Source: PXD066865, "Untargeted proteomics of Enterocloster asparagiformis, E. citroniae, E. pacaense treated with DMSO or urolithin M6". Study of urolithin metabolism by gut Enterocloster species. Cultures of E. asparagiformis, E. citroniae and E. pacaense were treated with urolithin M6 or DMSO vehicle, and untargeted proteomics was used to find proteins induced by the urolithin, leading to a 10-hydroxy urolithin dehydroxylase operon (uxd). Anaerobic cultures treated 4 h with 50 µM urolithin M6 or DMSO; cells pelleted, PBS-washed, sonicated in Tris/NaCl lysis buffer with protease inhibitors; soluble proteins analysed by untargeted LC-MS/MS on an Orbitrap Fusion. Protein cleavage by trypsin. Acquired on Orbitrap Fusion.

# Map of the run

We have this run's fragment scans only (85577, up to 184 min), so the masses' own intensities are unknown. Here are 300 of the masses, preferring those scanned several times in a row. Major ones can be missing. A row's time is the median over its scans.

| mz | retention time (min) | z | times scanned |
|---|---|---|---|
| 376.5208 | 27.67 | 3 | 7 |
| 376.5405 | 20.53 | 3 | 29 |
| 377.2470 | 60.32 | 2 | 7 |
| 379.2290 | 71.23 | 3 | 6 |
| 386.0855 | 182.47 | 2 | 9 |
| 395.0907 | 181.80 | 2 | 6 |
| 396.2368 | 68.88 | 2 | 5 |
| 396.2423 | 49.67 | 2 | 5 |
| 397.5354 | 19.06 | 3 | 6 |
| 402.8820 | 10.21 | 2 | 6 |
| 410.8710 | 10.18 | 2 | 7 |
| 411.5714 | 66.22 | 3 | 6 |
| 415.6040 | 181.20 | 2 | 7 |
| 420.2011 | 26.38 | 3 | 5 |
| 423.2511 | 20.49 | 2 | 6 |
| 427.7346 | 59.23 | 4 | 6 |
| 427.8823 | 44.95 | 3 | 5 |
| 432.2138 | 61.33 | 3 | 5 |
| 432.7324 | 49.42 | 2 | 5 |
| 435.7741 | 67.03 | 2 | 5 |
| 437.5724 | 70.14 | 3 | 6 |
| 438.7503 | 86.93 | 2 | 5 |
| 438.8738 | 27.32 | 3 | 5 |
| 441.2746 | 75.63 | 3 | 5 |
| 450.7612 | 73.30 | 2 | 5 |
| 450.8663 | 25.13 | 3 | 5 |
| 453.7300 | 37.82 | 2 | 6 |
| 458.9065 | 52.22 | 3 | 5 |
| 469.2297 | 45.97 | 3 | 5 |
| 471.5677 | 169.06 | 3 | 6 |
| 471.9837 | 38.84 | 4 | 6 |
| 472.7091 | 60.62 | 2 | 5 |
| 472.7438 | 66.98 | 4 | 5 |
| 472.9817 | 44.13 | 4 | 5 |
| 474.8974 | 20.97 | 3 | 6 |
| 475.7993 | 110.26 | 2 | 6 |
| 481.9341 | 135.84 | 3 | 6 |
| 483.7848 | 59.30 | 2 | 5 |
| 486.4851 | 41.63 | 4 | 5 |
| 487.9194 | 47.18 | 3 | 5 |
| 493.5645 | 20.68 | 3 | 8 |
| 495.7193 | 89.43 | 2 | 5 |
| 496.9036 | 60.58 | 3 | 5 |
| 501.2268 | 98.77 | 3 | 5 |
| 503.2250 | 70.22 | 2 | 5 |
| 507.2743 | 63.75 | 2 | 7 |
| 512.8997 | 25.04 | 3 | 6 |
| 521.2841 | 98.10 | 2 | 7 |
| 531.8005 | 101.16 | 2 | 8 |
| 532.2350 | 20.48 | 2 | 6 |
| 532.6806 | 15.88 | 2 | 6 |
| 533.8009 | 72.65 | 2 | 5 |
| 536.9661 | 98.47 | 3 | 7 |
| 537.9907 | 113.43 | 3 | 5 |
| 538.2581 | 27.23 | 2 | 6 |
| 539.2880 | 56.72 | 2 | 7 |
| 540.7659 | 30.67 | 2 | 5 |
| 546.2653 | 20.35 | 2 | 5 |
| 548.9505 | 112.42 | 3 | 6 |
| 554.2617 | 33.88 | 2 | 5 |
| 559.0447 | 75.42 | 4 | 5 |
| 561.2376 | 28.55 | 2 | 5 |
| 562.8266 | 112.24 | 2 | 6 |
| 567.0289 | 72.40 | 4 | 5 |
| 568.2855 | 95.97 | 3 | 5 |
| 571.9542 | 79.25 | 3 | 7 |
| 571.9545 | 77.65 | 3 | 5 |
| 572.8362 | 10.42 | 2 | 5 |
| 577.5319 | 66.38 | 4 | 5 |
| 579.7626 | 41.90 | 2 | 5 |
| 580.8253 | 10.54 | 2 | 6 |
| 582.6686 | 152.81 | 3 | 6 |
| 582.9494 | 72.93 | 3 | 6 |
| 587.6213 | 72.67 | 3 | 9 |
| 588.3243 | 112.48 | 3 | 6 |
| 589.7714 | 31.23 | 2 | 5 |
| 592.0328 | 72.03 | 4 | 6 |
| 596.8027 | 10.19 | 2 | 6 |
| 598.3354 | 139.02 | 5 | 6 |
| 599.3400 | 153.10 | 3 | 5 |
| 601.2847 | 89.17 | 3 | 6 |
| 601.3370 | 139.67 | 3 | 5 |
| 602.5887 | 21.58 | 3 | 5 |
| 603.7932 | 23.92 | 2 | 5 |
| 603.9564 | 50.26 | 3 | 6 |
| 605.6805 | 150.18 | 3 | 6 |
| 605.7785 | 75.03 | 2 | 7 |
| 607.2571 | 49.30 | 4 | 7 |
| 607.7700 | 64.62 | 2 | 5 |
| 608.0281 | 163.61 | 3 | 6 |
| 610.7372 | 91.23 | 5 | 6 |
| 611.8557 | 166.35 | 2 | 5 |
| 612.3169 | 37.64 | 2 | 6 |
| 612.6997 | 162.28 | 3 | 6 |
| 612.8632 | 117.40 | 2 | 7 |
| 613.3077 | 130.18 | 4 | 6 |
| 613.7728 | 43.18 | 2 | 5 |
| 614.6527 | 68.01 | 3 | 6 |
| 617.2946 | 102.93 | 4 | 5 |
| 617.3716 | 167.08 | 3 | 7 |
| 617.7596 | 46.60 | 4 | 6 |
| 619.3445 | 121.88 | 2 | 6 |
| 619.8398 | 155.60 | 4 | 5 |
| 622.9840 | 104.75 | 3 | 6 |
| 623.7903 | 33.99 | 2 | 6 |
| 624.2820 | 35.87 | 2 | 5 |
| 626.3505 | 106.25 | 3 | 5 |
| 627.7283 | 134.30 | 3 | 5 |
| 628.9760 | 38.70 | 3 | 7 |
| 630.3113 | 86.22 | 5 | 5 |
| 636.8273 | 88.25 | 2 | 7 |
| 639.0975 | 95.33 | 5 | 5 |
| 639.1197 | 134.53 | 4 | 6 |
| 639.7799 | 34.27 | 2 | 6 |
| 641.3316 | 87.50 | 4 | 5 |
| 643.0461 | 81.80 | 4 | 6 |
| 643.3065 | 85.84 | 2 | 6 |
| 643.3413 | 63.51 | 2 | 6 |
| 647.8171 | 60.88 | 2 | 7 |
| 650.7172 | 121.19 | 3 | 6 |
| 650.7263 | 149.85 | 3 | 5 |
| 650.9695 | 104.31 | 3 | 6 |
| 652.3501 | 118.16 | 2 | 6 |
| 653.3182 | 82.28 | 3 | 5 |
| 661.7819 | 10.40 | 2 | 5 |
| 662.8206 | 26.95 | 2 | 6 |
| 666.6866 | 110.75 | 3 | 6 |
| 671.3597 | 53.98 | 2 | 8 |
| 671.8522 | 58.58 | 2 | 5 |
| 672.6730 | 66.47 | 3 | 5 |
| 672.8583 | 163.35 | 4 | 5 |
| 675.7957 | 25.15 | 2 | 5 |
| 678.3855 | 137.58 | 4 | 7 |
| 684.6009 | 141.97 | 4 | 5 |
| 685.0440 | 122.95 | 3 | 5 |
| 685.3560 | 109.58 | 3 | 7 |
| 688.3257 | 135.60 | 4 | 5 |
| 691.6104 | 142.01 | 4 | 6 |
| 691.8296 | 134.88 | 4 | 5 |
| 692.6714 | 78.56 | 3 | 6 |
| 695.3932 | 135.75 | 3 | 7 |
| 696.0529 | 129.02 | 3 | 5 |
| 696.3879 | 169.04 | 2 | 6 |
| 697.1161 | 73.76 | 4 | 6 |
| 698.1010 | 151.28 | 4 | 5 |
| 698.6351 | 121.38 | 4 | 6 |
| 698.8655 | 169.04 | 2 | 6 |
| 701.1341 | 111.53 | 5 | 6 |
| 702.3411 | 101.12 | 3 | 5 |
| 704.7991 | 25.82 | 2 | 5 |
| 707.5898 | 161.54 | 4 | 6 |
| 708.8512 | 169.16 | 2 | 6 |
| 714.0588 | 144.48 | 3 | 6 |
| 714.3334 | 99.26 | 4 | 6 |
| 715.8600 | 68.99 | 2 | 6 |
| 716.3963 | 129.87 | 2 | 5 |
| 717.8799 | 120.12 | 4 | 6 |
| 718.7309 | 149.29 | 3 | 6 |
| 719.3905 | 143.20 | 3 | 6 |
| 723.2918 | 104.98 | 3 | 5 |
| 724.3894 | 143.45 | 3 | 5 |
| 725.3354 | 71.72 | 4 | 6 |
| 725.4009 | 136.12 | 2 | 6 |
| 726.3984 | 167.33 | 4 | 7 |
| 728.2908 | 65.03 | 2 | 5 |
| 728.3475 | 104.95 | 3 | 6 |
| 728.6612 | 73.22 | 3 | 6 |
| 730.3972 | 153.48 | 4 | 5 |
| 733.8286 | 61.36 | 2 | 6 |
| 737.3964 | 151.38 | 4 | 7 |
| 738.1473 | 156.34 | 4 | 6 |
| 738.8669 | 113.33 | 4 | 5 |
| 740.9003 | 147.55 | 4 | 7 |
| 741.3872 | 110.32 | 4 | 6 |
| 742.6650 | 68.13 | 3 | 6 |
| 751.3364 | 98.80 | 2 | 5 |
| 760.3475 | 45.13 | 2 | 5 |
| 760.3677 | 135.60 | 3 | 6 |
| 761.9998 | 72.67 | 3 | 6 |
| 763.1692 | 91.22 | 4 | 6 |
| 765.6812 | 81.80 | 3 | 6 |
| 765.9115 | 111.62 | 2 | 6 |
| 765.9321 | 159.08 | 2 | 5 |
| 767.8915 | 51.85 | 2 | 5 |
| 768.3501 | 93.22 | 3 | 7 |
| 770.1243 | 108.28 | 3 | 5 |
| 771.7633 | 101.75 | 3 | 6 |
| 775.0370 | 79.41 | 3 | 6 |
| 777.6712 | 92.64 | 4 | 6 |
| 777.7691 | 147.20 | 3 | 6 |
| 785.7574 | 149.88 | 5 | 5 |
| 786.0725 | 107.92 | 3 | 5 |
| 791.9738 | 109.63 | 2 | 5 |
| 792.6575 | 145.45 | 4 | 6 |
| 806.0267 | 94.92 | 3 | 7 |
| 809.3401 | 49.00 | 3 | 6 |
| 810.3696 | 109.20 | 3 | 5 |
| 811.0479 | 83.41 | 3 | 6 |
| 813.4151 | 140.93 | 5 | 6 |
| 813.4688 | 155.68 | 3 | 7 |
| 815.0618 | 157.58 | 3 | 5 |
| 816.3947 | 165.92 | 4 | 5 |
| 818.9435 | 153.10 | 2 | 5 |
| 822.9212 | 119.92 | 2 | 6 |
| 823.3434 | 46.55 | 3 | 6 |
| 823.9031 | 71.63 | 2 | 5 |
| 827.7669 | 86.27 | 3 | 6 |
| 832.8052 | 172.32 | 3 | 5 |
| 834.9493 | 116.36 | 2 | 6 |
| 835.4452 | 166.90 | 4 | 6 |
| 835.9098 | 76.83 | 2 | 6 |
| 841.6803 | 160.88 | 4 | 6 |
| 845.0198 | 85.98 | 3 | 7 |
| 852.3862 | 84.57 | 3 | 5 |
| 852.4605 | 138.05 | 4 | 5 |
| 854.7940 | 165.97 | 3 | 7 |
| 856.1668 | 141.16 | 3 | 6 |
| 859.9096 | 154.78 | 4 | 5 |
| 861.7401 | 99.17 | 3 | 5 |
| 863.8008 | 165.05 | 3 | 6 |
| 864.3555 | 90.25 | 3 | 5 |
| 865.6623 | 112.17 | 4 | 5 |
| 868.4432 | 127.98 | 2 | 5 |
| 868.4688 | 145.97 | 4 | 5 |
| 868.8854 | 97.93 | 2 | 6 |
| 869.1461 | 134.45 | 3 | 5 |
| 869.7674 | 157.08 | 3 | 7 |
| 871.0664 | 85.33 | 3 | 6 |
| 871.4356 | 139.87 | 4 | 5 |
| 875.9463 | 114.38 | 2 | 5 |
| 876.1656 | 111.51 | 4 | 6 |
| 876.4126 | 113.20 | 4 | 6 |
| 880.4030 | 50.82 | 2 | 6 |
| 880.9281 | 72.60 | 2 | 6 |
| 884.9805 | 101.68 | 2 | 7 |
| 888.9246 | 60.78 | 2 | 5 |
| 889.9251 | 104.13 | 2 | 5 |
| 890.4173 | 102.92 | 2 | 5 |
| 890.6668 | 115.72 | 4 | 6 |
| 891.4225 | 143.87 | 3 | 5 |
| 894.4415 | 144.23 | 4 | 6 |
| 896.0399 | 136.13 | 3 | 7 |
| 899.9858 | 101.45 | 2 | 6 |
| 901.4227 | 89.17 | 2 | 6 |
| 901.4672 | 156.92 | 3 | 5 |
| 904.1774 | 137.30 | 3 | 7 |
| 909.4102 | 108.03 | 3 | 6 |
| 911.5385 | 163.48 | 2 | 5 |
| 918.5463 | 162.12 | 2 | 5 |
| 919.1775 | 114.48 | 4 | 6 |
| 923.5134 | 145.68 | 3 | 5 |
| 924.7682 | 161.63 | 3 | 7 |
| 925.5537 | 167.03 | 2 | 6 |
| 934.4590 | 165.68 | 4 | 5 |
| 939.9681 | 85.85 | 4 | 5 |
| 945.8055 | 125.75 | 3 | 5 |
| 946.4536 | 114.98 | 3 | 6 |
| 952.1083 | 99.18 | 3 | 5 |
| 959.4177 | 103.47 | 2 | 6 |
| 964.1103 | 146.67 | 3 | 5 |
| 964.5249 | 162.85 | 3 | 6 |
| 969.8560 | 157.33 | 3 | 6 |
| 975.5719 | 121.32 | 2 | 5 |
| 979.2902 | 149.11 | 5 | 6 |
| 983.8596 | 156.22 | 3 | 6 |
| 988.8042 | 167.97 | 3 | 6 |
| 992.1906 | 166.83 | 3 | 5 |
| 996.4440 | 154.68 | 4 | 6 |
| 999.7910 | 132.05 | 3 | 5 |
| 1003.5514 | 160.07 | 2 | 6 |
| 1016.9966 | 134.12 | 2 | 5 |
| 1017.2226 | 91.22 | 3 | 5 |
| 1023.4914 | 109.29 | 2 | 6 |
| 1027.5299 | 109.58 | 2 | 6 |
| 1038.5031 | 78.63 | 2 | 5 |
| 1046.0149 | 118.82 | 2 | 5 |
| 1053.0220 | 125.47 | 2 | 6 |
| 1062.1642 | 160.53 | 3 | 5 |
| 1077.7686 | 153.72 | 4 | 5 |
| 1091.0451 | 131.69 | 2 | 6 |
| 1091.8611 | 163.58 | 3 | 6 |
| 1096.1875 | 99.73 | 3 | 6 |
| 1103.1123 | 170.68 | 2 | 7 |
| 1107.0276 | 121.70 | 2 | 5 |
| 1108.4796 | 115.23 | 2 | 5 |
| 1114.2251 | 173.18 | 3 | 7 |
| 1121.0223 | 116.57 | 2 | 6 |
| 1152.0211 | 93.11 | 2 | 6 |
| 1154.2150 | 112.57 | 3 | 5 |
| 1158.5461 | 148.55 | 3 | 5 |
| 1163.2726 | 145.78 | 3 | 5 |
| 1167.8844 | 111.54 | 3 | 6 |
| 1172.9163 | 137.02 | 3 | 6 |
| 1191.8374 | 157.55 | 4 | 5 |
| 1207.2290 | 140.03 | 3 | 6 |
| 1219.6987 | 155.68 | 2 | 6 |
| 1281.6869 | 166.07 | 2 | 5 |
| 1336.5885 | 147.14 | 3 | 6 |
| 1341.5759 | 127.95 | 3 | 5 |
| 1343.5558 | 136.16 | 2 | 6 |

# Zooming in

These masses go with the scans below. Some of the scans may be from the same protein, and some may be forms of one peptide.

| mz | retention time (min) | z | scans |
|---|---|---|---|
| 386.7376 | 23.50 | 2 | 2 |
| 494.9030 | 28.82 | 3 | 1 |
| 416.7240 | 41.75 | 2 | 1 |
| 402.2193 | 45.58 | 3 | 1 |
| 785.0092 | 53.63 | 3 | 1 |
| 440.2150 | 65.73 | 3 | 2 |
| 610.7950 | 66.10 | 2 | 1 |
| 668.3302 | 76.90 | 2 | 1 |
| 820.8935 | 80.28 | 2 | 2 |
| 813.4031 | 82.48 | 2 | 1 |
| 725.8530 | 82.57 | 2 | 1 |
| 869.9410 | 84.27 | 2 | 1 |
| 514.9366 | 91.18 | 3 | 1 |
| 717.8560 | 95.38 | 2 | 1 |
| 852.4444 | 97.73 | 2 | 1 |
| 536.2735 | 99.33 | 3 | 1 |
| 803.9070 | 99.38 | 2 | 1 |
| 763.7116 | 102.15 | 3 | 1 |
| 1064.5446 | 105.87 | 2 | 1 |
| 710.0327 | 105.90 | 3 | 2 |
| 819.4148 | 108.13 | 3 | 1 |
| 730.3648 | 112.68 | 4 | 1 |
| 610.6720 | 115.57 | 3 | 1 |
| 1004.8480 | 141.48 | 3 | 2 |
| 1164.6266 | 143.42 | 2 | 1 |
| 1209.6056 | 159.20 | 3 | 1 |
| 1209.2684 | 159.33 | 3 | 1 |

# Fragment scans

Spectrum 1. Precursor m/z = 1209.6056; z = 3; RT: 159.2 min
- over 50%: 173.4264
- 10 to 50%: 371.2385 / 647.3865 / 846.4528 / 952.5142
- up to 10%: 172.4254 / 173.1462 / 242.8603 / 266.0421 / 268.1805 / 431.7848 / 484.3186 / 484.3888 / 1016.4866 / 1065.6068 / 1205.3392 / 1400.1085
Identified fragments: 371.2385 -> y3; 484.3186 -> y4; 647.3865 -> y5; 952.5142 -> y8; 1065.6068 -> y9
Candidates, best first:
  QAAITALGDWGLQNIQNGTDDYSQLGTFYLPVR selected as M+1 55%
Protein: ABC transporter substrate-binding protein (WMQ36_22655, A0ABV1DCP5, Enterocloster hominis), if the peptide is right

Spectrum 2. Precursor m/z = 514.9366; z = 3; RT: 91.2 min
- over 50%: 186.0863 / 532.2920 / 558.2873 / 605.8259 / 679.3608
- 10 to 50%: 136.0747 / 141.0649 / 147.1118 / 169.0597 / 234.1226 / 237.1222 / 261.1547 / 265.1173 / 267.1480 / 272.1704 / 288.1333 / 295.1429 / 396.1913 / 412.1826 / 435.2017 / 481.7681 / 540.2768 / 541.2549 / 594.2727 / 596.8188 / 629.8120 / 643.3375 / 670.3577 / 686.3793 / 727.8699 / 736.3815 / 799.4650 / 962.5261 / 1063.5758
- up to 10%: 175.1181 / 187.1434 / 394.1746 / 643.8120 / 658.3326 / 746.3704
Identified fragments: 136.0747 -> Imm-Y; 147.1118 -> y1; 169.0597 -> b2-NH3; 186.0863 -> b2; 237.1222 -> int TY-CO; 261.1547 -> y2; 265.1173 -> int TY; 267.1480 -> int FF-CO; 295.1429 -> int FF; 394.1746 -> int FTY-H2O; 396.1913 -> int FFT; 412.1826 -> int FTY; 481.7681 -> y8++; 532.2920 -> y9++; 540.2768 -> y5-H2O; 541.2549 -> y5-NH3; 558.2873 -> y5; 596.8188 -> y10-H2O++; 605.8259 -> y10++; 670.3577 -> y11-H2O++; 679.3608 -> y11++; 686.3793 -> y6; 727.8699 -> y12-NH3++; 736.3815 -> y12++; 799.4650 -> y7; 962.5261 -> y8; 1063.5758 -> y9
Candidates, best first:
  ANFFTYIKPAENK 99%
Protein: Peptide/nickel transport system substrate-binding protein (ABID13_004289, A0ABV2G3J5, Enterocloster citroniae)

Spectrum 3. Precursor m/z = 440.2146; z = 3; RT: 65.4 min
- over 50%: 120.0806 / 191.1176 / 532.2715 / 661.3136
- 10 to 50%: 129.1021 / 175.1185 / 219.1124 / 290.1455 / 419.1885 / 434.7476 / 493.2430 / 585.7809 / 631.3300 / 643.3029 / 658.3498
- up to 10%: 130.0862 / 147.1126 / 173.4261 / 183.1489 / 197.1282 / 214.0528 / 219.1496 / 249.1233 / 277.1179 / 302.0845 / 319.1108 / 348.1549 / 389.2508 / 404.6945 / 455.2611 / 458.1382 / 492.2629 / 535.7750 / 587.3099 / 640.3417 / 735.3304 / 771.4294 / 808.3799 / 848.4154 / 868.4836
Identified fragments: 120.0806 -> Imm-F; 129.1021 -> y1-H2O; 130.0862 -> y1-NH3; 147.1126 -> y1; 493.2430 -> y8++; 585.7809 -> y10++; 735.3304 -> y6; 848.4154 -> y7
Candidates, best first:
  FGQHLC[+58.0055]ENLAK selected as M+1 90%
Protein: Trk system potassium uptake protein TrkA (ABID13_001035, A0A3E2VL96, Enterocloster citroniae)

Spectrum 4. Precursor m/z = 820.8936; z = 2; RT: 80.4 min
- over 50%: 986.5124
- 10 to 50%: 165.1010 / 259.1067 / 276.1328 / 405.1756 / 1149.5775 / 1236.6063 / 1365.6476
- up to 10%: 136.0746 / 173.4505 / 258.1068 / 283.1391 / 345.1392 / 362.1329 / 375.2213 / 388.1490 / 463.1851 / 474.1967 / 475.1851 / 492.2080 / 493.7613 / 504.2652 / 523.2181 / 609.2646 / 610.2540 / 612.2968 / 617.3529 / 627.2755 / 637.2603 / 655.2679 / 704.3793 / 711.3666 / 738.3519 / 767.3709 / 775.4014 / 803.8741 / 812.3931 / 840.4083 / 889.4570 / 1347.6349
Identified fragments: 136.0746 -> Imm-Y; 258.1068 -> int QE; 259.1067 -> b2-NH3; 276.1328 -> b2; 283.1391 -> int PNA; 345.1392 -> int QES; 375.2213 -> y3; 388.1490 -> b3-NH3; 405.1756 -> b3; 474.1967 -> b4-H2O; 475.1851 -> b4-NH3; 492.2080 -> b4; 493.7613 -> y9++; 504.2652 -> y4; 612.2968 -> int PNASIE; 617.3529 -> y5; 627.2755 -> a5; 637.2603 -> b5-H2O; 655.2679 -> b5; 704.3793 -> y6; 738.3519 -> y13-H2O++; 889.4570 -> y8; 986.5124 -> y9; 1149.5775 -> y10; 1236.6063 -> y11; 1347.6349 -> b12-H2O
Candidates, best first:
  FQESYPNASIEVEK 99%
Protein: ABC transporter substrate-binding protein (WMQ36_22655, A0ABV1DCP5, Enterocloster hominis)

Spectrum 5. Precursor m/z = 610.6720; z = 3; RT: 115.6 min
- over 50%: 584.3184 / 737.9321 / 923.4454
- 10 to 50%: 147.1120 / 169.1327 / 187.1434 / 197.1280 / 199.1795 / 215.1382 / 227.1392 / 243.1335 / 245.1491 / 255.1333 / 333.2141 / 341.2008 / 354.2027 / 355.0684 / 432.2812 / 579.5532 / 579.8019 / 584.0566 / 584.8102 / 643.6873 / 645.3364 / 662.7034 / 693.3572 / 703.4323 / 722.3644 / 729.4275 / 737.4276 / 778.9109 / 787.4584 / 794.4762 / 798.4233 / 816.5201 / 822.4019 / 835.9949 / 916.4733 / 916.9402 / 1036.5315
Identified fragments: 341.2008 -> b7++; 693.3572 -> y5; 794.4762 -> b8; 822.4019 -> y6; 923.4454 -> y7; 1036.5315 -> y8
Candidates, best first:
  AKDLGVPIITEEEFLR 90%
Protein: DNA ligase (ligA, C0D9T4, [Clostridium] asparagiforme)

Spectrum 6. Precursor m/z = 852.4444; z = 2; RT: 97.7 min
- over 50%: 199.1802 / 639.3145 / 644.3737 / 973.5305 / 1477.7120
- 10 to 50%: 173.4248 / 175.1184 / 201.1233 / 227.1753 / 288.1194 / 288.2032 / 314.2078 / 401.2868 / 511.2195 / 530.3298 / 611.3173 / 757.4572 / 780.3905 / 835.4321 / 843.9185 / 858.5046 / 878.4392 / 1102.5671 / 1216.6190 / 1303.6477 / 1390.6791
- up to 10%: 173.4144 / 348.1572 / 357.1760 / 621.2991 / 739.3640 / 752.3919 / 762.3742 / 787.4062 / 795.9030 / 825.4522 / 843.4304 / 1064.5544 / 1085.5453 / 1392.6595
Identified fragments: 175.1184 -> y1; 199.1802 -> a2; 201.1233 -> int IS; 227.1753 -> b2; 288.2032 -> y2; 314.2078 -> b3; 357.1760 -> int INE; 401.2868 -> y3; 530.3298 -> y4; 644.3737 -> y5; 739.3640 -> y13++; 757.4572 -> y6; 795.9030 -> y14++; 858.5046 -> y7; 973.5305 -> y8; 1085.5453 -> y9-NH3; 1102.5671 -> y9; 1216.6190 -> y10; 1303.6477 -> y11; 1390.6791 -> y12; 1477.7120 -> y13
Candidates, best first:
  IISSSNEDTINEIIR 99%
Protein: Abortive phage infection protein C-terminal domain-containing protein (CLOSTASPAR_03780, C0D3D9, [Clostridium] asparagiforme)

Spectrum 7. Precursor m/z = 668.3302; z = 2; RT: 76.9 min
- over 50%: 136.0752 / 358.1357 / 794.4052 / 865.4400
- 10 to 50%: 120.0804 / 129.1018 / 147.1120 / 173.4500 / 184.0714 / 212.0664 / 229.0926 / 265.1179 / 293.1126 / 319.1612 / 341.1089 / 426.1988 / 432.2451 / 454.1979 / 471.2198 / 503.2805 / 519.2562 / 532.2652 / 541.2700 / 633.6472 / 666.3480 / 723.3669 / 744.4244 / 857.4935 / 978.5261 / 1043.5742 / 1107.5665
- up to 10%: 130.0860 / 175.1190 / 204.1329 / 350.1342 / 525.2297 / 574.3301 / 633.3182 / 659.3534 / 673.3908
Identified fragments: 129.1018 -> y1-H2O; 130.0860 -> y1-NH3; 136.0752 -> Imm-Y; 147.1120 -> y1; 204.1329 -> y2; 212.0664 -> b2-NH3; 229.0926 -> b2; 319.1612 -> y3; 341.1089 -> b3-NH3; 358.1357 -> b3; 432.2451 -> y4; 454.1979 -> b4-NH3; 471.2198 -> b4; 503.2805 -> y5; 525.2297 -> b5-NH3; 666.3480 -> y6; 723.3669 -> y7; 794.4052 -> y8; 865.4400 -> y9; 978.5261 -> y10; 1107.5665 -> y11
Candidates, best first:
  NNELAAGYALDGK 99%
Protein: ABC transporter substrate-binding protein (WMQ36_22655, A0ABV1DCP5, Enterocloster hominis)

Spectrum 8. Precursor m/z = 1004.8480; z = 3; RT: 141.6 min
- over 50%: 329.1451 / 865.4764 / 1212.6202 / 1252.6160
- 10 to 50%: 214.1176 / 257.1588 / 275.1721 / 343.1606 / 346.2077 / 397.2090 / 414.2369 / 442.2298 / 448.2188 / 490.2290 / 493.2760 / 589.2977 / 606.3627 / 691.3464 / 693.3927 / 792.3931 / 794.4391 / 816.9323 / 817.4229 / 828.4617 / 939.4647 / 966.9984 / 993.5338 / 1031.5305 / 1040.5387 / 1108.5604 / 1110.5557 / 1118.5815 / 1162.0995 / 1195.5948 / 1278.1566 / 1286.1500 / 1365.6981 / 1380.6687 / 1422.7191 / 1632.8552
Identified fragments: 214.1176 -> b2; 257.1588 -> y2-H2O; 275.1721 -> y2; 329.1451 -> b3; 343.1606 -> int NDL; 346.2077 -> y3; 414.2369 -> a4; 442.2298 -> b4; 448.2188 -> int FGKD; 490.2290 -> int NDLF; 493.2760 -> y4; 589.2977 -> b5; 606.3627 -> y5; 693.3927 -> y6; 794.4391 -> y7; 816.9323 -> y16++; 865.4764 -> y8; 966.9984 -> y19++; 993.5338 -> y9; 1031.5305 -> y20-H2O++; 1040.5387 -> y20++; 1108.5604 -> y10; 1118.5815 -> y22++; 1162.0995 -> y23++; 1195.5948 -> y11; 1212.6202 -> y24++; 1252.6160 -> y12; 1286.1500 -> y25++; 1365.6981 -> y13; 1380.6687 -> b13; 1422.7191 -> y14; 1632.8552 -> y16
Candidates, best first:
  VNDLFTSGVFGKDPLGLGSDQATSLFAQK 99%
Protein: ABC transporter substrate-binding protein (WMQ36_22655, A0ABV1DCP5, Enterocloster hominis)

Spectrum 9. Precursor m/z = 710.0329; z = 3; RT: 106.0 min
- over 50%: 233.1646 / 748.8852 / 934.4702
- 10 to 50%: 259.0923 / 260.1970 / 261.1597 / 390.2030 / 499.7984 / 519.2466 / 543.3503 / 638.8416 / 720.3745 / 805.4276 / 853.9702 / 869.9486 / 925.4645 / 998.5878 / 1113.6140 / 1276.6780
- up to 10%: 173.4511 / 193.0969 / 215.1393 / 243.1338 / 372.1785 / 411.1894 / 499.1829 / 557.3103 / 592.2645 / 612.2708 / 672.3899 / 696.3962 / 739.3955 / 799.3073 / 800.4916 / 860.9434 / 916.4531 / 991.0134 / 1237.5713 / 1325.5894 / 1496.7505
Identified fragments: 215.1393 -> y4-NH3++; 233.1646 -> a2; 243.1338 -> int IE; 259.0923 -> int EE; 260.1970 -> y2; 261.1597 -> b2; 372.1785 -> int IEE; 390.2030 -> b3; 499.1829 -> int GYYD; 499.7984 -> y9++; 519.2466 -> b4; 543.3503 -> y5; 557.3103 -> y10++; 638.8416 -> y11++; 672.3899 -> y6; 720.3745 -> y12++; 748.8852 -> y13++; 800.4916 -> y7; 805.4276 -> y14++; 860.9434 -> y15-H2O++; 869.9486 -> y15++; 925.4645 -> y16-H2O++; 934.4702 -> y16++; 991.0134 -> y17++; 998.5878 -> y9; 1113.6140 -> y10; 1276.6780 -> y11; 1496.7505 -> y13
Candidates, best first:
  FIEEIGYYDPTKEPSVIK 99%
Protein: Small ribosomal subunit protein bS16 (rpsP, C0D9Z4, [Clostridium] asparagiforme)

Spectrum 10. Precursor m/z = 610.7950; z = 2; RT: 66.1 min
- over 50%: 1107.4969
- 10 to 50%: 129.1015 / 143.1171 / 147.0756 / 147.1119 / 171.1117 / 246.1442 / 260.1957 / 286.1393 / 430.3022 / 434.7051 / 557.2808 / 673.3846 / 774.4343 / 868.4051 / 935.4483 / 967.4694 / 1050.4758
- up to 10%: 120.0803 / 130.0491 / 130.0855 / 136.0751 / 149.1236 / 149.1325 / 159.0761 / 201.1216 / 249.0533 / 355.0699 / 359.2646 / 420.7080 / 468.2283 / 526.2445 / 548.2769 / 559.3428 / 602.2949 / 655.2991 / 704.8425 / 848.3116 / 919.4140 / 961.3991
Identified fragments: 129.1015 -> y1-H2O; 130.0855 -> y1-NH3; 143.1171 -> a2; 147.1119 -> y1; 171.1117 -> b2; 260.1957 -> y2; 286.1393 -> b3; 359.2646 -> y3; 430.3022 -> y4; 468.2283 -> y8++; 559.3428 -> y5; 673.3846 -> y6; 774.4343 -> y7; 935.4483 -> y8; 961.3991 -> b9; 1050.4758 -> y9; 1107.4969 -> y10
Candidates, best first:
  IGDC[+58.0055]TNEAVLK 90%
Protein: Trk system potassium uptake protein TrkA (ABID13_001035, A0A3E2VL96, Enterocloster citroniae)

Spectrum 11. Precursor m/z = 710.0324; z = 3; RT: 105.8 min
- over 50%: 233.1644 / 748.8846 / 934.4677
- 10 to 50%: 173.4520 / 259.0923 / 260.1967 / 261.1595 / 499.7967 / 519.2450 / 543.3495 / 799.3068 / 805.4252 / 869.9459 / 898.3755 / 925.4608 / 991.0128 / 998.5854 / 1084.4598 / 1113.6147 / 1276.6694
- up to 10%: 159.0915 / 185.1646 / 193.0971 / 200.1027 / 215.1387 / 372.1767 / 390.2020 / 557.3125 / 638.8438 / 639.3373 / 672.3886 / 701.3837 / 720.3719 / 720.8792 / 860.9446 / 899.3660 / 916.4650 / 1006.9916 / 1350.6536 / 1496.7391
Same precursor as scan 9 and at about the same time. The peaks in common include that scan's y11, y11++, y12++, y13++, y14++, y15++, y16++ and y17++.
Identified fragments: 215.1387 -> y4-NH3++; 233.1644 -> a2; 259.0923 -> int EE; 260.1967 -> y2; 261.1595 -> b2; 372.1767 -> int IEE; 390.2020 -> b3; 499.7967 -> y9++; 519.2450 -> b4; 543.3495 -> y5; 557.3125 -> y10++; 638.8438 -> y11++; 672.3886 -> y6; 720.3719 -> y12++; 720.8792 -> y12++ isotope; 748.8846 -> y13++; 805.4252 -> y14++; 860.9446 -> y15-H2O++; 869.9459 -> y15++; 925.4608 -> y16-H2O++; 934.4677 -> y16++; 991.0128 -> y17++; 998.5854 -> y9; 1113.6147 -> y10; 1276.6694 -> y11
Candidates, best first:
  FIEEIGYYDPTKEPSVIK 99%
Protein: Small ribosomal subunit protein bS16 (rpsP, C0D9Z4, [Clostridium] asparagiforme)

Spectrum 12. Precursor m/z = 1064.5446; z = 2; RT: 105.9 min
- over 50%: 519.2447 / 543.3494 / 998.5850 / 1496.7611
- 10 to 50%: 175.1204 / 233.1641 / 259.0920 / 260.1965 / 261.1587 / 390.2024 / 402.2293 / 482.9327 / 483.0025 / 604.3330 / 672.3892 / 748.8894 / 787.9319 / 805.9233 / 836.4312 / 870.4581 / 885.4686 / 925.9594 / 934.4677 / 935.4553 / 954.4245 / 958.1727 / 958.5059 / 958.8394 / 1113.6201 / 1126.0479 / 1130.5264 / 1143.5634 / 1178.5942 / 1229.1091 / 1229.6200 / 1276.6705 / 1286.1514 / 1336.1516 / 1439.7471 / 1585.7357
Same neutral mass as scan 11, in a different charge state and at about the same time. Recurring here: that scan's y2, y5, y6, y9, y10, y11, y13++ and y16++.
Identified fragments: 233.1641 -> a2; 259.0920 -> int EE; 260.1965 -> y2; 261.1587 -> b2; 390.2024 -> b3; 519.2447 -> b4; 543.3494 -> y5; 672.3892 -> y6; 748.8894 -> y13++; 925.9594 -> b16-H2O++; 934.4677 -> y16++; 998.5850 -> y9; 1113.6201 -> y10; 1276.6705 -> y11; 1439.7471 -> y12; 1496.7611 -> y13; 1585.7357 -> b13
Candidates, best first:
  FIEEIGYYDPTKEPSVIK 99%
Protein: Small ribosomal subunit protein bS16 (rpsP, C0D9Z4, [Clostridium] asparagiforme)

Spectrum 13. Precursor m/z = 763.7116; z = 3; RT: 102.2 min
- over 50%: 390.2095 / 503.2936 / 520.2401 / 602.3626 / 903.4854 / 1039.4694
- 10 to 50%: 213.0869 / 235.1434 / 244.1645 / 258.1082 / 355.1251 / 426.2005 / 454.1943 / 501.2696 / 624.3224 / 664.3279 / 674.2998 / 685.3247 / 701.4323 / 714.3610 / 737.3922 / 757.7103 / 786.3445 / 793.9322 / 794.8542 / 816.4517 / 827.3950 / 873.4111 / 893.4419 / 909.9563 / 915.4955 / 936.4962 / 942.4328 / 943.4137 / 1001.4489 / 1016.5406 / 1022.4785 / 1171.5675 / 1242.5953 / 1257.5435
Identified fragments: 258.1082 -> b2; 355.1251 -> b3-NH3; 390.2095 -> y4; 454.1943 -> b4-NH3; 503.2936 -> y5; 602.3626 -> y6; 701.4323 -> y7; 757.7103 -> precursor-H2O+++; 786.3445 -> b14-NH3++; 794.8542 -> b14++; 816.4517 -> y8; 903.4854 -> y9; 909.9563 -> y17++
Candidates, best first:
  QENVEGKTEEEISDVVIGTGR 90%
Protein: Peptide/nickel transport system substrate-binding protein (ABID13_004289, A0ABV2G3J5, Enterocloster citroniae)

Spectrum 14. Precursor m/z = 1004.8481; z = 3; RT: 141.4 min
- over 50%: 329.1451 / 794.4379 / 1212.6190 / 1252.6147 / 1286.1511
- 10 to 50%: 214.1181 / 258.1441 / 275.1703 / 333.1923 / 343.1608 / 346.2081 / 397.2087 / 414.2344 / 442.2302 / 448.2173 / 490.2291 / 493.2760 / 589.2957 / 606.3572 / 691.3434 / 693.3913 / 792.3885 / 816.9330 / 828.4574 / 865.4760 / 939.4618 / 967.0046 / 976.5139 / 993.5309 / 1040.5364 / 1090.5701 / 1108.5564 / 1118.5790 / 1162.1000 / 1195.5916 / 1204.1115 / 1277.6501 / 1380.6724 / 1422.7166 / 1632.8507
Same precursor as scan 8 and at about the same time. Shared peaks include scan 8's y16, y16++, y19++, y20++, y22++, y23++, y24++ and y25++.
Identified fragments: 214.1181 -> b2; 258.1441 -> y2-NH3; 275.1703 -> y2; 329.1451 -> b3; 333.1923 -> int FGK; 343.1608 -> int NDL; 346.2081 -> y3; 414.2344 -> a4; 442.2302 -> b4; 448.2173 -> int FGKD; 490.2291 -> int NDLF; 493.2760 -> y4; 589.2957 -> b5; 606.3572 -> y5; 693.3913 -> y6; 794.4379 -> y7; 816.9330 -> y16++; 865.4760 -> y8; 967.0046 -> y19++; 976.5139 -> y9-NH3; 993.5309 -> y9; 1040.5364 -> y20++; 1108.5564 -> y10; 1118.5790 -> y22++; 1162.1000 -> y23++; 1195.5916 -> y11; 1212.6190 -> y24++; 1252.6147 -> y12; 1277.6501 -> y25-NH3++; 1286.1511 -> y25++; 1380.6724 -> b13; 1422.7166 -> y14; 1632.8507 -> y16
Candidates, best first:
  VNDLFTSGVFGKDPLGLGSDQATSLFAQK 99%
Protein: ABC transporter substrate-binding protein (WMQ36_22655, A0ABV1DCP5, Enterocloster hominis)

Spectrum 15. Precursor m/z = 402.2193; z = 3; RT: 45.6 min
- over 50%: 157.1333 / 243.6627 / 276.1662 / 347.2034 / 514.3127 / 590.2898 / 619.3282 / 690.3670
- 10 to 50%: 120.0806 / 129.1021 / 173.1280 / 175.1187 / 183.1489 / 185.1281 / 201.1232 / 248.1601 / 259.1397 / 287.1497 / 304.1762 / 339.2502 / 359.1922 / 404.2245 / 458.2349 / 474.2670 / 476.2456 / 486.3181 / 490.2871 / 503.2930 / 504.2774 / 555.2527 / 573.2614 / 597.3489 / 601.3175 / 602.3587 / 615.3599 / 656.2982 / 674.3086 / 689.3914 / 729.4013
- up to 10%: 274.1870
Identified fragments: 120.0806 -> Imm-F; 175.1187 -> y1; 259.1397 -> y2-NH3; 276.1662 -> y2; 287.1497 -> b2-NH3; 304.1762 -> b2; 347.2034 -> y3; 458.2349 -> y4-H2O; 476.2456 -> y4; 486.3181 -> a4; 514.3127 -> b4; 573.2614 -> y5-NH3; 590.2898 -> y5; 597.3489 -> b5-H2O; 615.3599 -> b5; 674.3086 -> y6-NH3; 729.4013 -> b6
Candidates, best first:
  FRPITNEATR 99%
Protein: Peptide/nickel transport system substrate-binding protein (ABID13_004289, A0ABV2G3J5, Enterocloster citroniae)

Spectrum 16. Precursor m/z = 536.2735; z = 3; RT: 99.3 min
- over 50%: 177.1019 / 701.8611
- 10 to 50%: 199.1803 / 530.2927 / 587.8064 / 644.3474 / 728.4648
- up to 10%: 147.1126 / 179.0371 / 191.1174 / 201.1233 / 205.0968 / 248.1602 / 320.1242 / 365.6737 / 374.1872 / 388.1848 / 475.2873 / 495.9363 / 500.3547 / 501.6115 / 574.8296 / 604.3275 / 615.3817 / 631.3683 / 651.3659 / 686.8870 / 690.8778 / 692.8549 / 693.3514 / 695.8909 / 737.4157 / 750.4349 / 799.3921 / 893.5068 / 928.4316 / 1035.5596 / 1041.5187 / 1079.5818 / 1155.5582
Identified fragments: 147.1126 -> y1; 177.1019 -> a2; 205.0968 -> b2; 248.1602 -> y2; 320.1242 -> b3; 475.2873 -> y4; 530.2927 -> y9++; 587.8064 -> y10++; 604.3275 -> y5; 644.3474 -> y11++; 692.8549 -> y12-H2O++; 693.3514 -> y12-NH3++; 701.8611 -> y12++
Candidates, best first:
  GFDLDARLDELNTK 99%
Protein: ABC transporter substrate-binding protein (WMQ36_22655, A0ABV1DCP5, Enterocloster hominis)

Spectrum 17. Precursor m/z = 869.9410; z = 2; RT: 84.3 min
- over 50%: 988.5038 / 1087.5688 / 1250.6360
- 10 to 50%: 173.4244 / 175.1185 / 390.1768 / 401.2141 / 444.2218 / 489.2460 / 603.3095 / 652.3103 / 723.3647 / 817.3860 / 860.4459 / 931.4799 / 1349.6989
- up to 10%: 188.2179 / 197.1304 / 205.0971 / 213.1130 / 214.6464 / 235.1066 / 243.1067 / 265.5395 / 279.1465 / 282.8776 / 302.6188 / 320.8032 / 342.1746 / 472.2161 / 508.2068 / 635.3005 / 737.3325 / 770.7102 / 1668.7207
Identified fragments: 175.1185 -> y1; 205.0971 -> b2; 243.1067 -> int GGQ; 342.1746 -> int GGQV; 390.1768 -> b4; 401.2141 -> y3; 472.2161 -> b5-NH3; 489.2460 -> b5; 603.3095 -> y5; 652.3103 -> b6; 860.4459 -> y8; 931.4799 -> y9; 988.5038 -> y10; 1087.5688 -> y11; 1250.6360 -> y12; 1349.6989 -> y13
Candidates, best first:
  FGGQVYVGAGTVTTPER 99%
Protein: 2-dehydro-3-deoxyphosphogluconate aldolase/(4S)-4-hydroxy-2-oxoglutarate aldolase (ABID13_002448, A0ABV2FXQ2, Enterocloster citroniae)

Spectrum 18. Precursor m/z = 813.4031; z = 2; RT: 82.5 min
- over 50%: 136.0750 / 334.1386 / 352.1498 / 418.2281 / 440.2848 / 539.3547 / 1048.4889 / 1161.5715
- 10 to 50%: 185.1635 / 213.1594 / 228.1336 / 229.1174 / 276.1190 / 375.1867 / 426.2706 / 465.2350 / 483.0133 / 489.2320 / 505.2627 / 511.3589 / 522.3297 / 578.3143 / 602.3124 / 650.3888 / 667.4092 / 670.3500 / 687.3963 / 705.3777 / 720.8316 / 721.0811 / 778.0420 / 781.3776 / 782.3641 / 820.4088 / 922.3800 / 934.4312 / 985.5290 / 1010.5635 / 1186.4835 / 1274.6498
Identified fragments: 136.0750 -> Imm-Y; 228.1336 -> int IN; 334.1386 -> b3-H2O; 352.1498 -> b3; 418.2281 -> y4; 465.2350 -> b4; 505.2627 -> y5; 578.3143 -> b5; 705.3777 -> y7; 820.4088 -> y8; 934.4312 -> y9; 1048.4889 -> y10; 1161.5715 -> y11; 1274.6498 -> y12
Candidates, best first:
  TSYLINNDSLSPSSK 99%
Protein: DNA ligase (ligA, C0D9T4, [Clostridium] asparagiforme)

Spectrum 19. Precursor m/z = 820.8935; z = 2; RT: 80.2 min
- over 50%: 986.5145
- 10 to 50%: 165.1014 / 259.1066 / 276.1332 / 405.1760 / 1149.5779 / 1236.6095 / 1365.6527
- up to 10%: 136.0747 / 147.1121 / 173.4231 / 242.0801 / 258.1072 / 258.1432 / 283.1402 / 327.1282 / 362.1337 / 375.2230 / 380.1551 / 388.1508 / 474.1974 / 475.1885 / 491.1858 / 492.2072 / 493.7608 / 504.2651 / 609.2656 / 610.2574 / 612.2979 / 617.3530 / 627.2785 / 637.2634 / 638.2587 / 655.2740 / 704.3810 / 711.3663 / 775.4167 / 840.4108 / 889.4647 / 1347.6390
The same precursor as scan 4 and at about the same time. Recurring here: scan 4's y4, y5, y6, y8, y9, y9++, y10 and y11.
Identified fragments: 136.0747 -> Imm-Y; 147.1121 -> y1; 258.1072 -> int QE; 258.1432 -> y2-H2O; 259.1066 -> b2-NH3; 276.1332 -> b2; 283.1402 -> int PNA; 375.2230 -> y3; 388.1508 -> b3-NH3; 405.1760 -> b3; 474.1974 -> b4-H2O; 492.2072 -> b4; 493.7608 -> y9++; 504.2651 -> y4; 612.2979 -> int PNASIE; 617.3530 -> y5; 627.2785 -> a5; 637.2634 -> b5-H2O; 655.2740 -> b5; 704.3810 -> y6; 775.4167 -> y7; 889.4647 -> y8; 986.5145 -> y9; 1149.5779 -> y10; 1236.6095 -> y11
Candidates, best first:
  FQESYPNASIEVEK 99%
Protein: ABC transporter substrate-binding protein (WMQ36_22655, A0ABV1DCP5, Enterocloster hominis)

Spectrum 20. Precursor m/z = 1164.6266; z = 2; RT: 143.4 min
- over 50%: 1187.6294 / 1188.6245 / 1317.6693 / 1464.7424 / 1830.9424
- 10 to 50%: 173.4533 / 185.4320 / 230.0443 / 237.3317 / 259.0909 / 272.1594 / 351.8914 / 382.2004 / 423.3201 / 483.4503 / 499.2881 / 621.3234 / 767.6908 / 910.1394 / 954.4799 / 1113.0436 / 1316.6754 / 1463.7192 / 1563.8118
Identified fragments: 272.1594 -> b3; 499.2881 -> b5; 1187.6294 -> y11; 1188.6245 -> y11 isotope; 1316.6754 -> y12; 1317.6693 -> y12 isotope; 1463.7192 -> y13
Candidates, best first:
  TGLINPVAVFEPVELEGTTVSR 60%
Protein: DNA ligase (ligA, C0D9T4, [Clostridium] asparagiforme), if the peptide is right

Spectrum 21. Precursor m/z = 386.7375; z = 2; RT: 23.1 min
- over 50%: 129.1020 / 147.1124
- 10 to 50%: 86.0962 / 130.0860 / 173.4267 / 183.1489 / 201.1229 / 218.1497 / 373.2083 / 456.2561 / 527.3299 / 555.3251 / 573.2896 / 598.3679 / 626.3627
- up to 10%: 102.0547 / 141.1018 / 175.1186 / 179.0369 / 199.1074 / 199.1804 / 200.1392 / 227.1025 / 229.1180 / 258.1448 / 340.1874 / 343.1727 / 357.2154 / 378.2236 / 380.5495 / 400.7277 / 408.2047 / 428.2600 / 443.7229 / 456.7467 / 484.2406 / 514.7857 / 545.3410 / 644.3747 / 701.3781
Identified fragments: 86.0962 -> Imm-L/I; 102.0547 -> Imm-E; 129.1020 -> y1-H2O; 130.0860 -> y1-NH3; 147.1124 -> y1; 200.1392 -> y2-H2O; 201.1229 -> y2-NH3; 218.1497 -> y2; 343.1727 -> b3; 378.2236 -> precursor-NH3++; 428.2600 -> a4; 456.2561 -> b4; 527.3299 -> a5; 555.3251 -> b5; 598.3679 -> a6; 626.3627 -> b6
Candidates, best first:
  RGELVAK 70%
Protein: Peptide/nickel transport system substrate-binding protein (ABID13_004289, A0ABV2G3J5, Enterocloster citroniae), if the peptide is right

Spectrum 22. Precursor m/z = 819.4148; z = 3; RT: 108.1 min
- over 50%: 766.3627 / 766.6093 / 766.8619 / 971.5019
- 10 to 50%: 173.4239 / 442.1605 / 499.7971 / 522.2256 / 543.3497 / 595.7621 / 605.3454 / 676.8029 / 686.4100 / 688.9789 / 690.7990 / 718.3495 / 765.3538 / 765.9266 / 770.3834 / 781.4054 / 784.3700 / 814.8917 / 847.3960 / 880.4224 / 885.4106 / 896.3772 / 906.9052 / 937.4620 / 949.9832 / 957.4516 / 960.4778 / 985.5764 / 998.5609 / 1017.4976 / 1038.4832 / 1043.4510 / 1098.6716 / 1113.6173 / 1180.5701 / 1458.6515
Compared with scan 9, this peptide measures about 328.15 Da heavier. Shared peaks include that scan's y5, y9++ and y10. Moved by the same mass: that scan's b3 to 718.3495 (b6 here), b4 to 847.3960 (b7 here).
Identified fragments: 442.1605 -> int YYD; 499.7971 -> y9++; 543.3497 -> y5; 718.3495 -> b6; 847.3960 -> b7; 957.4516 -> b16++; 960.4778 -> b8; 1017.4976 -> b9; 1113.6173 -> y10; 1180.5701 -> b10; 1458.6515 -> b12
Candidates, best first:
  DGRFIEEIGYYDPTKEPSVIK 90%
Protein: Small ribosomal subunit protein bS16 (rpsP, C0D9Z4, [Clostridium] asparagiforme)

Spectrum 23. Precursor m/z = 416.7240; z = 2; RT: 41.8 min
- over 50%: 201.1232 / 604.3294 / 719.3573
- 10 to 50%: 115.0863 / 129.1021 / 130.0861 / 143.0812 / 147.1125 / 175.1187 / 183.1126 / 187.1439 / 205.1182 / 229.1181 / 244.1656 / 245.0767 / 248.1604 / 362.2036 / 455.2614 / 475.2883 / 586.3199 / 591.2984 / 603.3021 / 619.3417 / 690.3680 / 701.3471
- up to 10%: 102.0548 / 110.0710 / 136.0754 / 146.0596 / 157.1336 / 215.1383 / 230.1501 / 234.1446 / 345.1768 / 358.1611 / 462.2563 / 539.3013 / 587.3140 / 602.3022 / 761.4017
Against scan 16, this peptide measures about 774.37 Da lighter. The peaks in common include that scan's y1, y2, y4 and y5.
Identified fragments: 102.0548 -> Imm-E; 129.1021 -> y1-H2O; 130.0861 -> y1-NH3; 147.1125 -> y1; 201.1232 -> a2; 229.1181 -> b2; 230.1501 -> y2-H2O; 245.0767 -> int DE; 248.1604 -> y2; 345.1768 -> y3-NH3; 358.1611 -> b3; 362.2036 -> y3; 475.2883 -> y4; 586.3199 -> y5-H2O; 604.3294 -> y5; 701.3471 -> y6-H2O; 719.3573 -> y6
Candidates, best first:
  LDELNTK 99%
Protein: ABC transporter substrate-binding protein (WMQ36_22655, A0ABV1DCP5, Enterocloster hominis)

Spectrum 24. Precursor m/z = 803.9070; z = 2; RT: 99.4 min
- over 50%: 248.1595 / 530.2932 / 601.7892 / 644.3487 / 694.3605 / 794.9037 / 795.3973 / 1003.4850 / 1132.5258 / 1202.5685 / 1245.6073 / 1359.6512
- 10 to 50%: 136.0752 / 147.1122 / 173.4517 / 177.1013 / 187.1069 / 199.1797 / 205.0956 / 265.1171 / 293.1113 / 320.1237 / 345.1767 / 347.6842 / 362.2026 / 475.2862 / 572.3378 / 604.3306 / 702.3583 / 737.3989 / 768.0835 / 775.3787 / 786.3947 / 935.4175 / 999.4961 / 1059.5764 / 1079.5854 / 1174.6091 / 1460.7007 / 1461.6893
Same neutral mass as scan 16, at another charge and at about the same time. Shared peaks include scan 16's b2, b3, y1, y2, y4, y5, y9++ and y11++.
Identified fragments: 147.1122 -> y1; 177.1013 -> a2; 205.0956 -> b2; 248.1595 -> y2; 320.1237 -> b3; 345.1767 -> y3-NH3; 362.2026 -> y3; 475.2862 -> y4; 530.2932 -> y9++; 604.3306 -> y5; 644.3487 -> y11++; 775.3787 -> b7; 794.9037 -> precursor-H2O++; 795.3973 -> precursor-NH3++; 1003.4850 -> b9; 1059.5764 -> y9; 1132.5258 -> b10; 1174.6091 -> y10; 1245.6073 -> b11; 1359.6512 -> b12; 1460.7007 -> b13
Candidates, best first:
  GFDLDARLDELNTK 99%
Protein: ABC transporter substrate-binding protein (WMQ36_22655, A0ABV1DCP5, Enterocloster hominis)

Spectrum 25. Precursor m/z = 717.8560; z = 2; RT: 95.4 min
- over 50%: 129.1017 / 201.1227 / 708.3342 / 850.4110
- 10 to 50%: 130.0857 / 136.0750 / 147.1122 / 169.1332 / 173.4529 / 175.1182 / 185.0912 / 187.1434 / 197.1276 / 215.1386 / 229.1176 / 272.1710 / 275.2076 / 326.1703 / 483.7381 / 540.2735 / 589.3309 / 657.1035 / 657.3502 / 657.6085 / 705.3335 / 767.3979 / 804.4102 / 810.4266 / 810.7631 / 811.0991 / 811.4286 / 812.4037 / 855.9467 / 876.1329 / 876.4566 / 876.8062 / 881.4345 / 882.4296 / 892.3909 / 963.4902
Identified fragments: 129.1017 -> y1-H2O; 130.0857 -> y1-NH3; 147.1122 -> y1; 850.4110 -> y7; 963.4902 -> y8
Candidates, best first:
  ASANQLPDVMFNK 90%
Protein: ABC transporter substrate-binding protein (WMQ36_22655, A0ABV1DCP5, Enterocloster hominis)

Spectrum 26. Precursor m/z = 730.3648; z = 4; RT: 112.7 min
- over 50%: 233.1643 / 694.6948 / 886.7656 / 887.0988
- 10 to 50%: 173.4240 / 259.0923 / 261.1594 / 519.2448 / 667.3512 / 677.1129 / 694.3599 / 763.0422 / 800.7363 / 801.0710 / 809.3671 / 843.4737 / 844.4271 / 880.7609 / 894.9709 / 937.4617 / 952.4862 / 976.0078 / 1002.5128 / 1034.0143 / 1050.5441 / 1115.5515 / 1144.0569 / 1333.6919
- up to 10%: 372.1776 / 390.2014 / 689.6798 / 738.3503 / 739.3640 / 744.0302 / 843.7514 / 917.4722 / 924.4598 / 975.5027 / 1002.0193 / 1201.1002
Compared with scan 9, the neutral mass is about 790.35 Da heavier. Shared peaks include that scan's b2, b3 and b4. Moved by the same mass, divided by the ion's charge: that scan's y2 to 1050.5441 (y9 here), y5 to 1333.6919 (y12 here), y9++ to 894.9709 (y16++ here), y10++ to 952.4862 (y17++ here), y11++ to 1034.0143 (y18++ here).
Identified fragments: 233.1643 -> a2; 259.0923 -> int EE; 261.1594 -> b2; 372.1776 -> int IEE; 390.2014 -> b3; 519.2448 -> b4; 667.3512 -> y12++; 689.6798 -> y18+++; 744.0302 -> y19+++; 763.0422 -> y20+++; 800.7363 -> y21+++; 801.0710 -> y21+++ isotope; 809.3671 -> y7; 843.7514 -> y22+++; 886.7656 -> y23+++; 887.0988 -> y23+++ isotope; 894.9709 -> y16++; 924.4598 -> y24+++; 937.4617 -> y8; 952.4862 -> y17++; 1034.0143 -> y18++; 1050.5441 -> y9; 1115.5515 -> y19++; 1144.0569 -> y20++; 1333.6919 -> y12
Candidates, best first:
  FIEEIGYYDPTKEPSVIKFDEEAAK 99%
Protein: Small ribosomal subunit protein bS16 (rpsP, C0D9Z4, [Clostridium] asparagiforme)

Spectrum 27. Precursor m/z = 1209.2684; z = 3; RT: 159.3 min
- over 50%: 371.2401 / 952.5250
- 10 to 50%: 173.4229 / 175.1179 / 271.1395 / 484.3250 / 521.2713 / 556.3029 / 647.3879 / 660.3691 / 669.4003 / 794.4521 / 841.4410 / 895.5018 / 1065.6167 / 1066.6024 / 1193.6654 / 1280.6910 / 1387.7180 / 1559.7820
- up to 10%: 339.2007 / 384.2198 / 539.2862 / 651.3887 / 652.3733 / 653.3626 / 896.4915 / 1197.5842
Identified fragments: 175.1179 -> y1; 271.1395 -> b3; 371.2401 -> y3; 384.2198 -> b4; 484.3250 -> y4; 521.2713 -> int FYLP; 539.2862 -> b6-NH3; 556.3029 -> b6; 647.3879 -> y5; 651.3887 -> b7-H2O; 652.3733 -> b7-NH3; 669.4003 -> b7; 794.4521 -> y6; 841.4410 -> b9; 895.5018 -> y7; 952.5250 -> y8; 1065.6167 -> y9; 1193.6654 -> y10; 1280.6910 -> y11
Candidates, best first:
  QAAITALGDWGLQNIQNGTDDYSQLGTFYLPVR 90%
Protein: ABC transporter substrate-binding protein (WMQ36_22655, A0ABV1DCP5, Enterocloster hominis)

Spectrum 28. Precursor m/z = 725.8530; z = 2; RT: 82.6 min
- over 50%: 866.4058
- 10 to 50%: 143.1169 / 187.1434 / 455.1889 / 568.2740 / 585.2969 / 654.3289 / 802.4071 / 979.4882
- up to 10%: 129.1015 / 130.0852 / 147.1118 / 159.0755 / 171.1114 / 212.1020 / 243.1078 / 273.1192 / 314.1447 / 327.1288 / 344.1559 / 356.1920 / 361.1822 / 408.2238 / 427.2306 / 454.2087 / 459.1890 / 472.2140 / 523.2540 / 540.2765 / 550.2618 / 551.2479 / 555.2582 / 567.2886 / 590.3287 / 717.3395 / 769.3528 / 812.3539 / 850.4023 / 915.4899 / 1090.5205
Against scan 25, the neutral mass is about 15.99 Da heavier. Recurring here: scan 25's y1. Shifted by that mass: that scan's y7 to 866.4058, y8 to 979.4882.
Identified fragments: 129.1015 -> y1-H2O; 130.0852 -> y1-NH3; 147.1118 -> y1; 159.0755 -> b2; 212.1020 -> b3-H2O; 243.1078 -> int NQ; 273.1192 -> int SAN; 314.1447 -> int ANQ; 327.1288 -> b4-NH3; 344.1559 -> b4; 356.1920 -> int NQL; 408.2238 -> y3; 427.2306 -> int ANQL; 455.1889 -> b5-NH3; 459.1890 -> int PDVM[+15.9949]; 472.2140 -> b5; 555.2582 -> y4; 567.2886 -> b6-H2O; 568.2740 -> b6-NH3; 585.2969 -> b6; 590.3287 -> y5-CH4SO; 654.3289 -> y5; 717.3395 -> precursor-NH3++; 769.3528 -> y6; 802.4071 -> y7-CH4SO; 866.4058 -> y7; 915.4899 -> y8-CH4SO; 979.4882 -> y8; 1090.5205 -> y9-NH3
Candidates, best first:
  ASANQLPDVM[+15.9949]FNK 99%
Protein: ABC transporter substrate-binding protein (WMQ36_22655, A0ABV1DCP5, Enterocloster hominis)

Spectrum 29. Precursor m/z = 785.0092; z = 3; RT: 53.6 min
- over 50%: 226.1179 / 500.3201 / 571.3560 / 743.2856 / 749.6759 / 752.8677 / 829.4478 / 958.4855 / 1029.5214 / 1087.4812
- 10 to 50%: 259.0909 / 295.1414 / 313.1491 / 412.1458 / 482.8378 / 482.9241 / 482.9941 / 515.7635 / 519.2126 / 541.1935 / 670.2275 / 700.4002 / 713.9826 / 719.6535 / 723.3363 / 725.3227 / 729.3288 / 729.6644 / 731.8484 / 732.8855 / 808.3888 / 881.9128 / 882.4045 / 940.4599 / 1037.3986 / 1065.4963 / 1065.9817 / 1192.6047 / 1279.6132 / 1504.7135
Identified fragments: none made
Candidates, best first: unassigned

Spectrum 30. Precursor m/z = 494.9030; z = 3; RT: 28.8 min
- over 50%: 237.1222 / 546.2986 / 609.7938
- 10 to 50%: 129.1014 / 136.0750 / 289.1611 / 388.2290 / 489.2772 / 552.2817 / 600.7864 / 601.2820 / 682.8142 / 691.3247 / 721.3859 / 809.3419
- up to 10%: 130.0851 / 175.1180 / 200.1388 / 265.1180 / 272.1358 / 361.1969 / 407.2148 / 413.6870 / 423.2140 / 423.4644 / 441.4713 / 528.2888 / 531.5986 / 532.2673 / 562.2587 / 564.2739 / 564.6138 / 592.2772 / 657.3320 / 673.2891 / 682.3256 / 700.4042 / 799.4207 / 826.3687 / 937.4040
Identified fragments: 136.0750 -> Imm-Y; 175.1180 -> y1; 237.1222 -> a2; 265.1180 -> b2; 272.1358 -> y2-NH3; 289.1611 -> y2; 388.2290 -> y3; 489.2772 -> y4; 528.2888 -> y5-H2O; 546.2986 -> y5; 552.2817 -> y10++; 600.7864 -> y11-H2O++; 601.2820 -> y11-NH3++; 609.7938 -> y11++; 657.3320 -> y6-NH3; 682.3256 -> y12-H2O++; 682.8142 -> y12-NH3++; 691.3247 -> y12++; 809.3419 -> b7; 937.4040 -> b8
Candidates, best first:
  TYDRESGQGTVNR 99%
Protein: a variant or close relative of Peptide/nickel transport system substrate-binding protein (ABID13_004289, A0ABV2G3J5, Enterocloster citroniae)

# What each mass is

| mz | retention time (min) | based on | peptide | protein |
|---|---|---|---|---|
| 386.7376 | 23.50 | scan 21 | RGELVAK (uncertain) | Peptide/nickel transport system substrate-binding protein (A0ABV2G3J5), if the peptide is right |
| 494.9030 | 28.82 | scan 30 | TYDRESGQGTVNR | a variant or close relative of Peptide/nickel transport system substrate-binding protein (A0ABV2G3J5) |
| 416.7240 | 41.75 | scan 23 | LDELNTK | ABC transporter substrate-binding protein (A0ABV1DCP5) |
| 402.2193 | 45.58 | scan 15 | FRPITNEATR | Peptide/nickel transport system substrate-binding protein (A0ABV2G3J5) |
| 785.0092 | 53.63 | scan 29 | no label | - |
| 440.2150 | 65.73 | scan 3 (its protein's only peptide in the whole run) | FGQHLC[+58.0055]ENLAK selected as M+1 | Trk system potassium uptake protein TrkA (A0A3E2VL96) (rests on one peptide) |
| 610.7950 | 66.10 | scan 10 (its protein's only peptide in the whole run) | IGDC[+58.0055]TNEAVLK | Trk system potassium uptake protein TrkA (A0A3E2VL96) (rests on one peptide) |
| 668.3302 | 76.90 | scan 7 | NNELAAGYALDGK | ABC transporter substrate-binding protein (A0ABV1DCP5) |
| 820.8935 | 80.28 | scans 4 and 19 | FQESYPNASIEVEK | ABC transporter substrate-binding protein (A0ABV1DCP5) |
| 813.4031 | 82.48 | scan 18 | TSYLINNDSLSPSSK | ligA |
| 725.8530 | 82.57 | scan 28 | ASANQLPDVM[+15.9949]FNK | ABC transporter substrate-binding protein (A0ABV1DCP5) |
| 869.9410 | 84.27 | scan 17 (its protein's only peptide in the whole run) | FGGQVYVGAGTVTTPER | 2-dehydro-3-deoxyphosphogluconate aldolase/(4S)-4-hydroxy-2-oxoglutarate aldolase (A0ABV2FXQ2) (rests on one peptide) |
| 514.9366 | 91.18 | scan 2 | ANFFTYIKPAENK | Peptide/nickel transport system substrate-binding protein (A0ABV2G3J5) |
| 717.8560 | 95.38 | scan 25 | ASANQLPDVMFNK | ABC transporter substrate-binding protein (A0ABV1DCP5) |
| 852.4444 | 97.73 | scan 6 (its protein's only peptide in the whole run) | IISSSNEDTINEIIR | Abortive phage infection protein C-terminal domain-containing protein (C0D3D9) (rests on one peptide) |
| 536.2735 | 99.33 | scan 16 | GFDLDARLDELNTK | ABC transporter substrate-binding protein (A0ABV1DCP5) |
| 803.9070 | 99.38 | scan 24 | GFDLDARLDELNTK | ABC transporter substrate-binding protein (A0ABV1DCP5) |
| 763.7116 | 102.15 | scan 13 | QENVEGKTEEEISDVVIGTGR | Peptide/nickel transport system substrate-binding protein (A0ABV2G3J5) |
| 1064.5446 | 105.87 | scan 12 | FIEEIGYYDPTKEPSVIK | rpsP |
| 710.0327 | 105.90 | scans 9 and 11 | FIEEIGYYDPTKEPSVIK | rpsP |
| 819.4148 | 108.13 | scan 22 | DGRFIEEIGYYDPTKEPSVIK | rpsP |
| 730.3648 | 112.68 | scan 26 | FIEEIGYYDPTKEPSVIKFDEEAAK | rpsP |
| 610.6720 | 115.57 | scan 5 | AKDLGVPIITEEEFLR | ligA |
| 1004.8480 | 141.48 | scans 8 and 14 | VNDLFTSGVFGKDPLGLGSDQATSLFAQK | ABC transporter substrate-binding protein (A0ABV1DCP5) |
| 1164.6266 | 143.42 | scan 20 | TGLINPVAVFEPVELEGTTVSR (uncertain) | ligA, if the peptide is right |
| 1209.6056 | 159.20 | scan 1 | QAAITALGDWGLQNIQNGTDDYSQLGTFYLPVR selected as M+1 (uncertain) | ABC transporter substrate-binding protein (A0ABV1DCP5), if the peptide is right |
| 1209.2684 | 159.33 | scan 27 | QAAITALGDWGLQNIQNGTDDYSQLGTFYLPVR | ABC transporter substrate-binding protein (A0ABV1DCP5) |

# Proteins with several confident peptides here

- Scans 2, 13, 15 and 30: 4 peptides of Peptide/nickel transport system substrate-binding protein (ABID13_004289, A0ABV2G3J5, Enterocloster citroniae) or of its close relatives. Scan 21 may belong here too.
- Scans 3 and 10: 2 peptides of Trk system potassium uptake protein TrkA (ABID13_001035, A0A3E2VL96, Enterocloster citroniae). These scans cover residues 12-22 and 49-59 of its 218 residues.
- Scans 4, 7, 8, 14, 16, 19, 23, 24, 25, 27 and 28: 7 peptides of ABC transporter substrate-binding protein (WMQ36_22655, A0ABV1DCP5, Enterocloster hominis). These scans cover residues 90-103, 118-130, 152-164, 270-331 and 441-454 of its 465 residues. Scan 1 may belong here too.
- Scans 5 and 18: 2 peptides of DNA ligase (ligA, C0D9T4, [Clostridium] asparagiforme). These scans cover residues 615-629 and 633-648 of its 654 residues. Scan 20 may belong here too.
- Scans 9, 11, 12, 22 and 26: 3 peptides of Small ribosomal subunit protein bS16 (rpsP, C0D9Z4, [Clostridium] asparagiforme). These scans cover residues 30-57 of its 80 residues.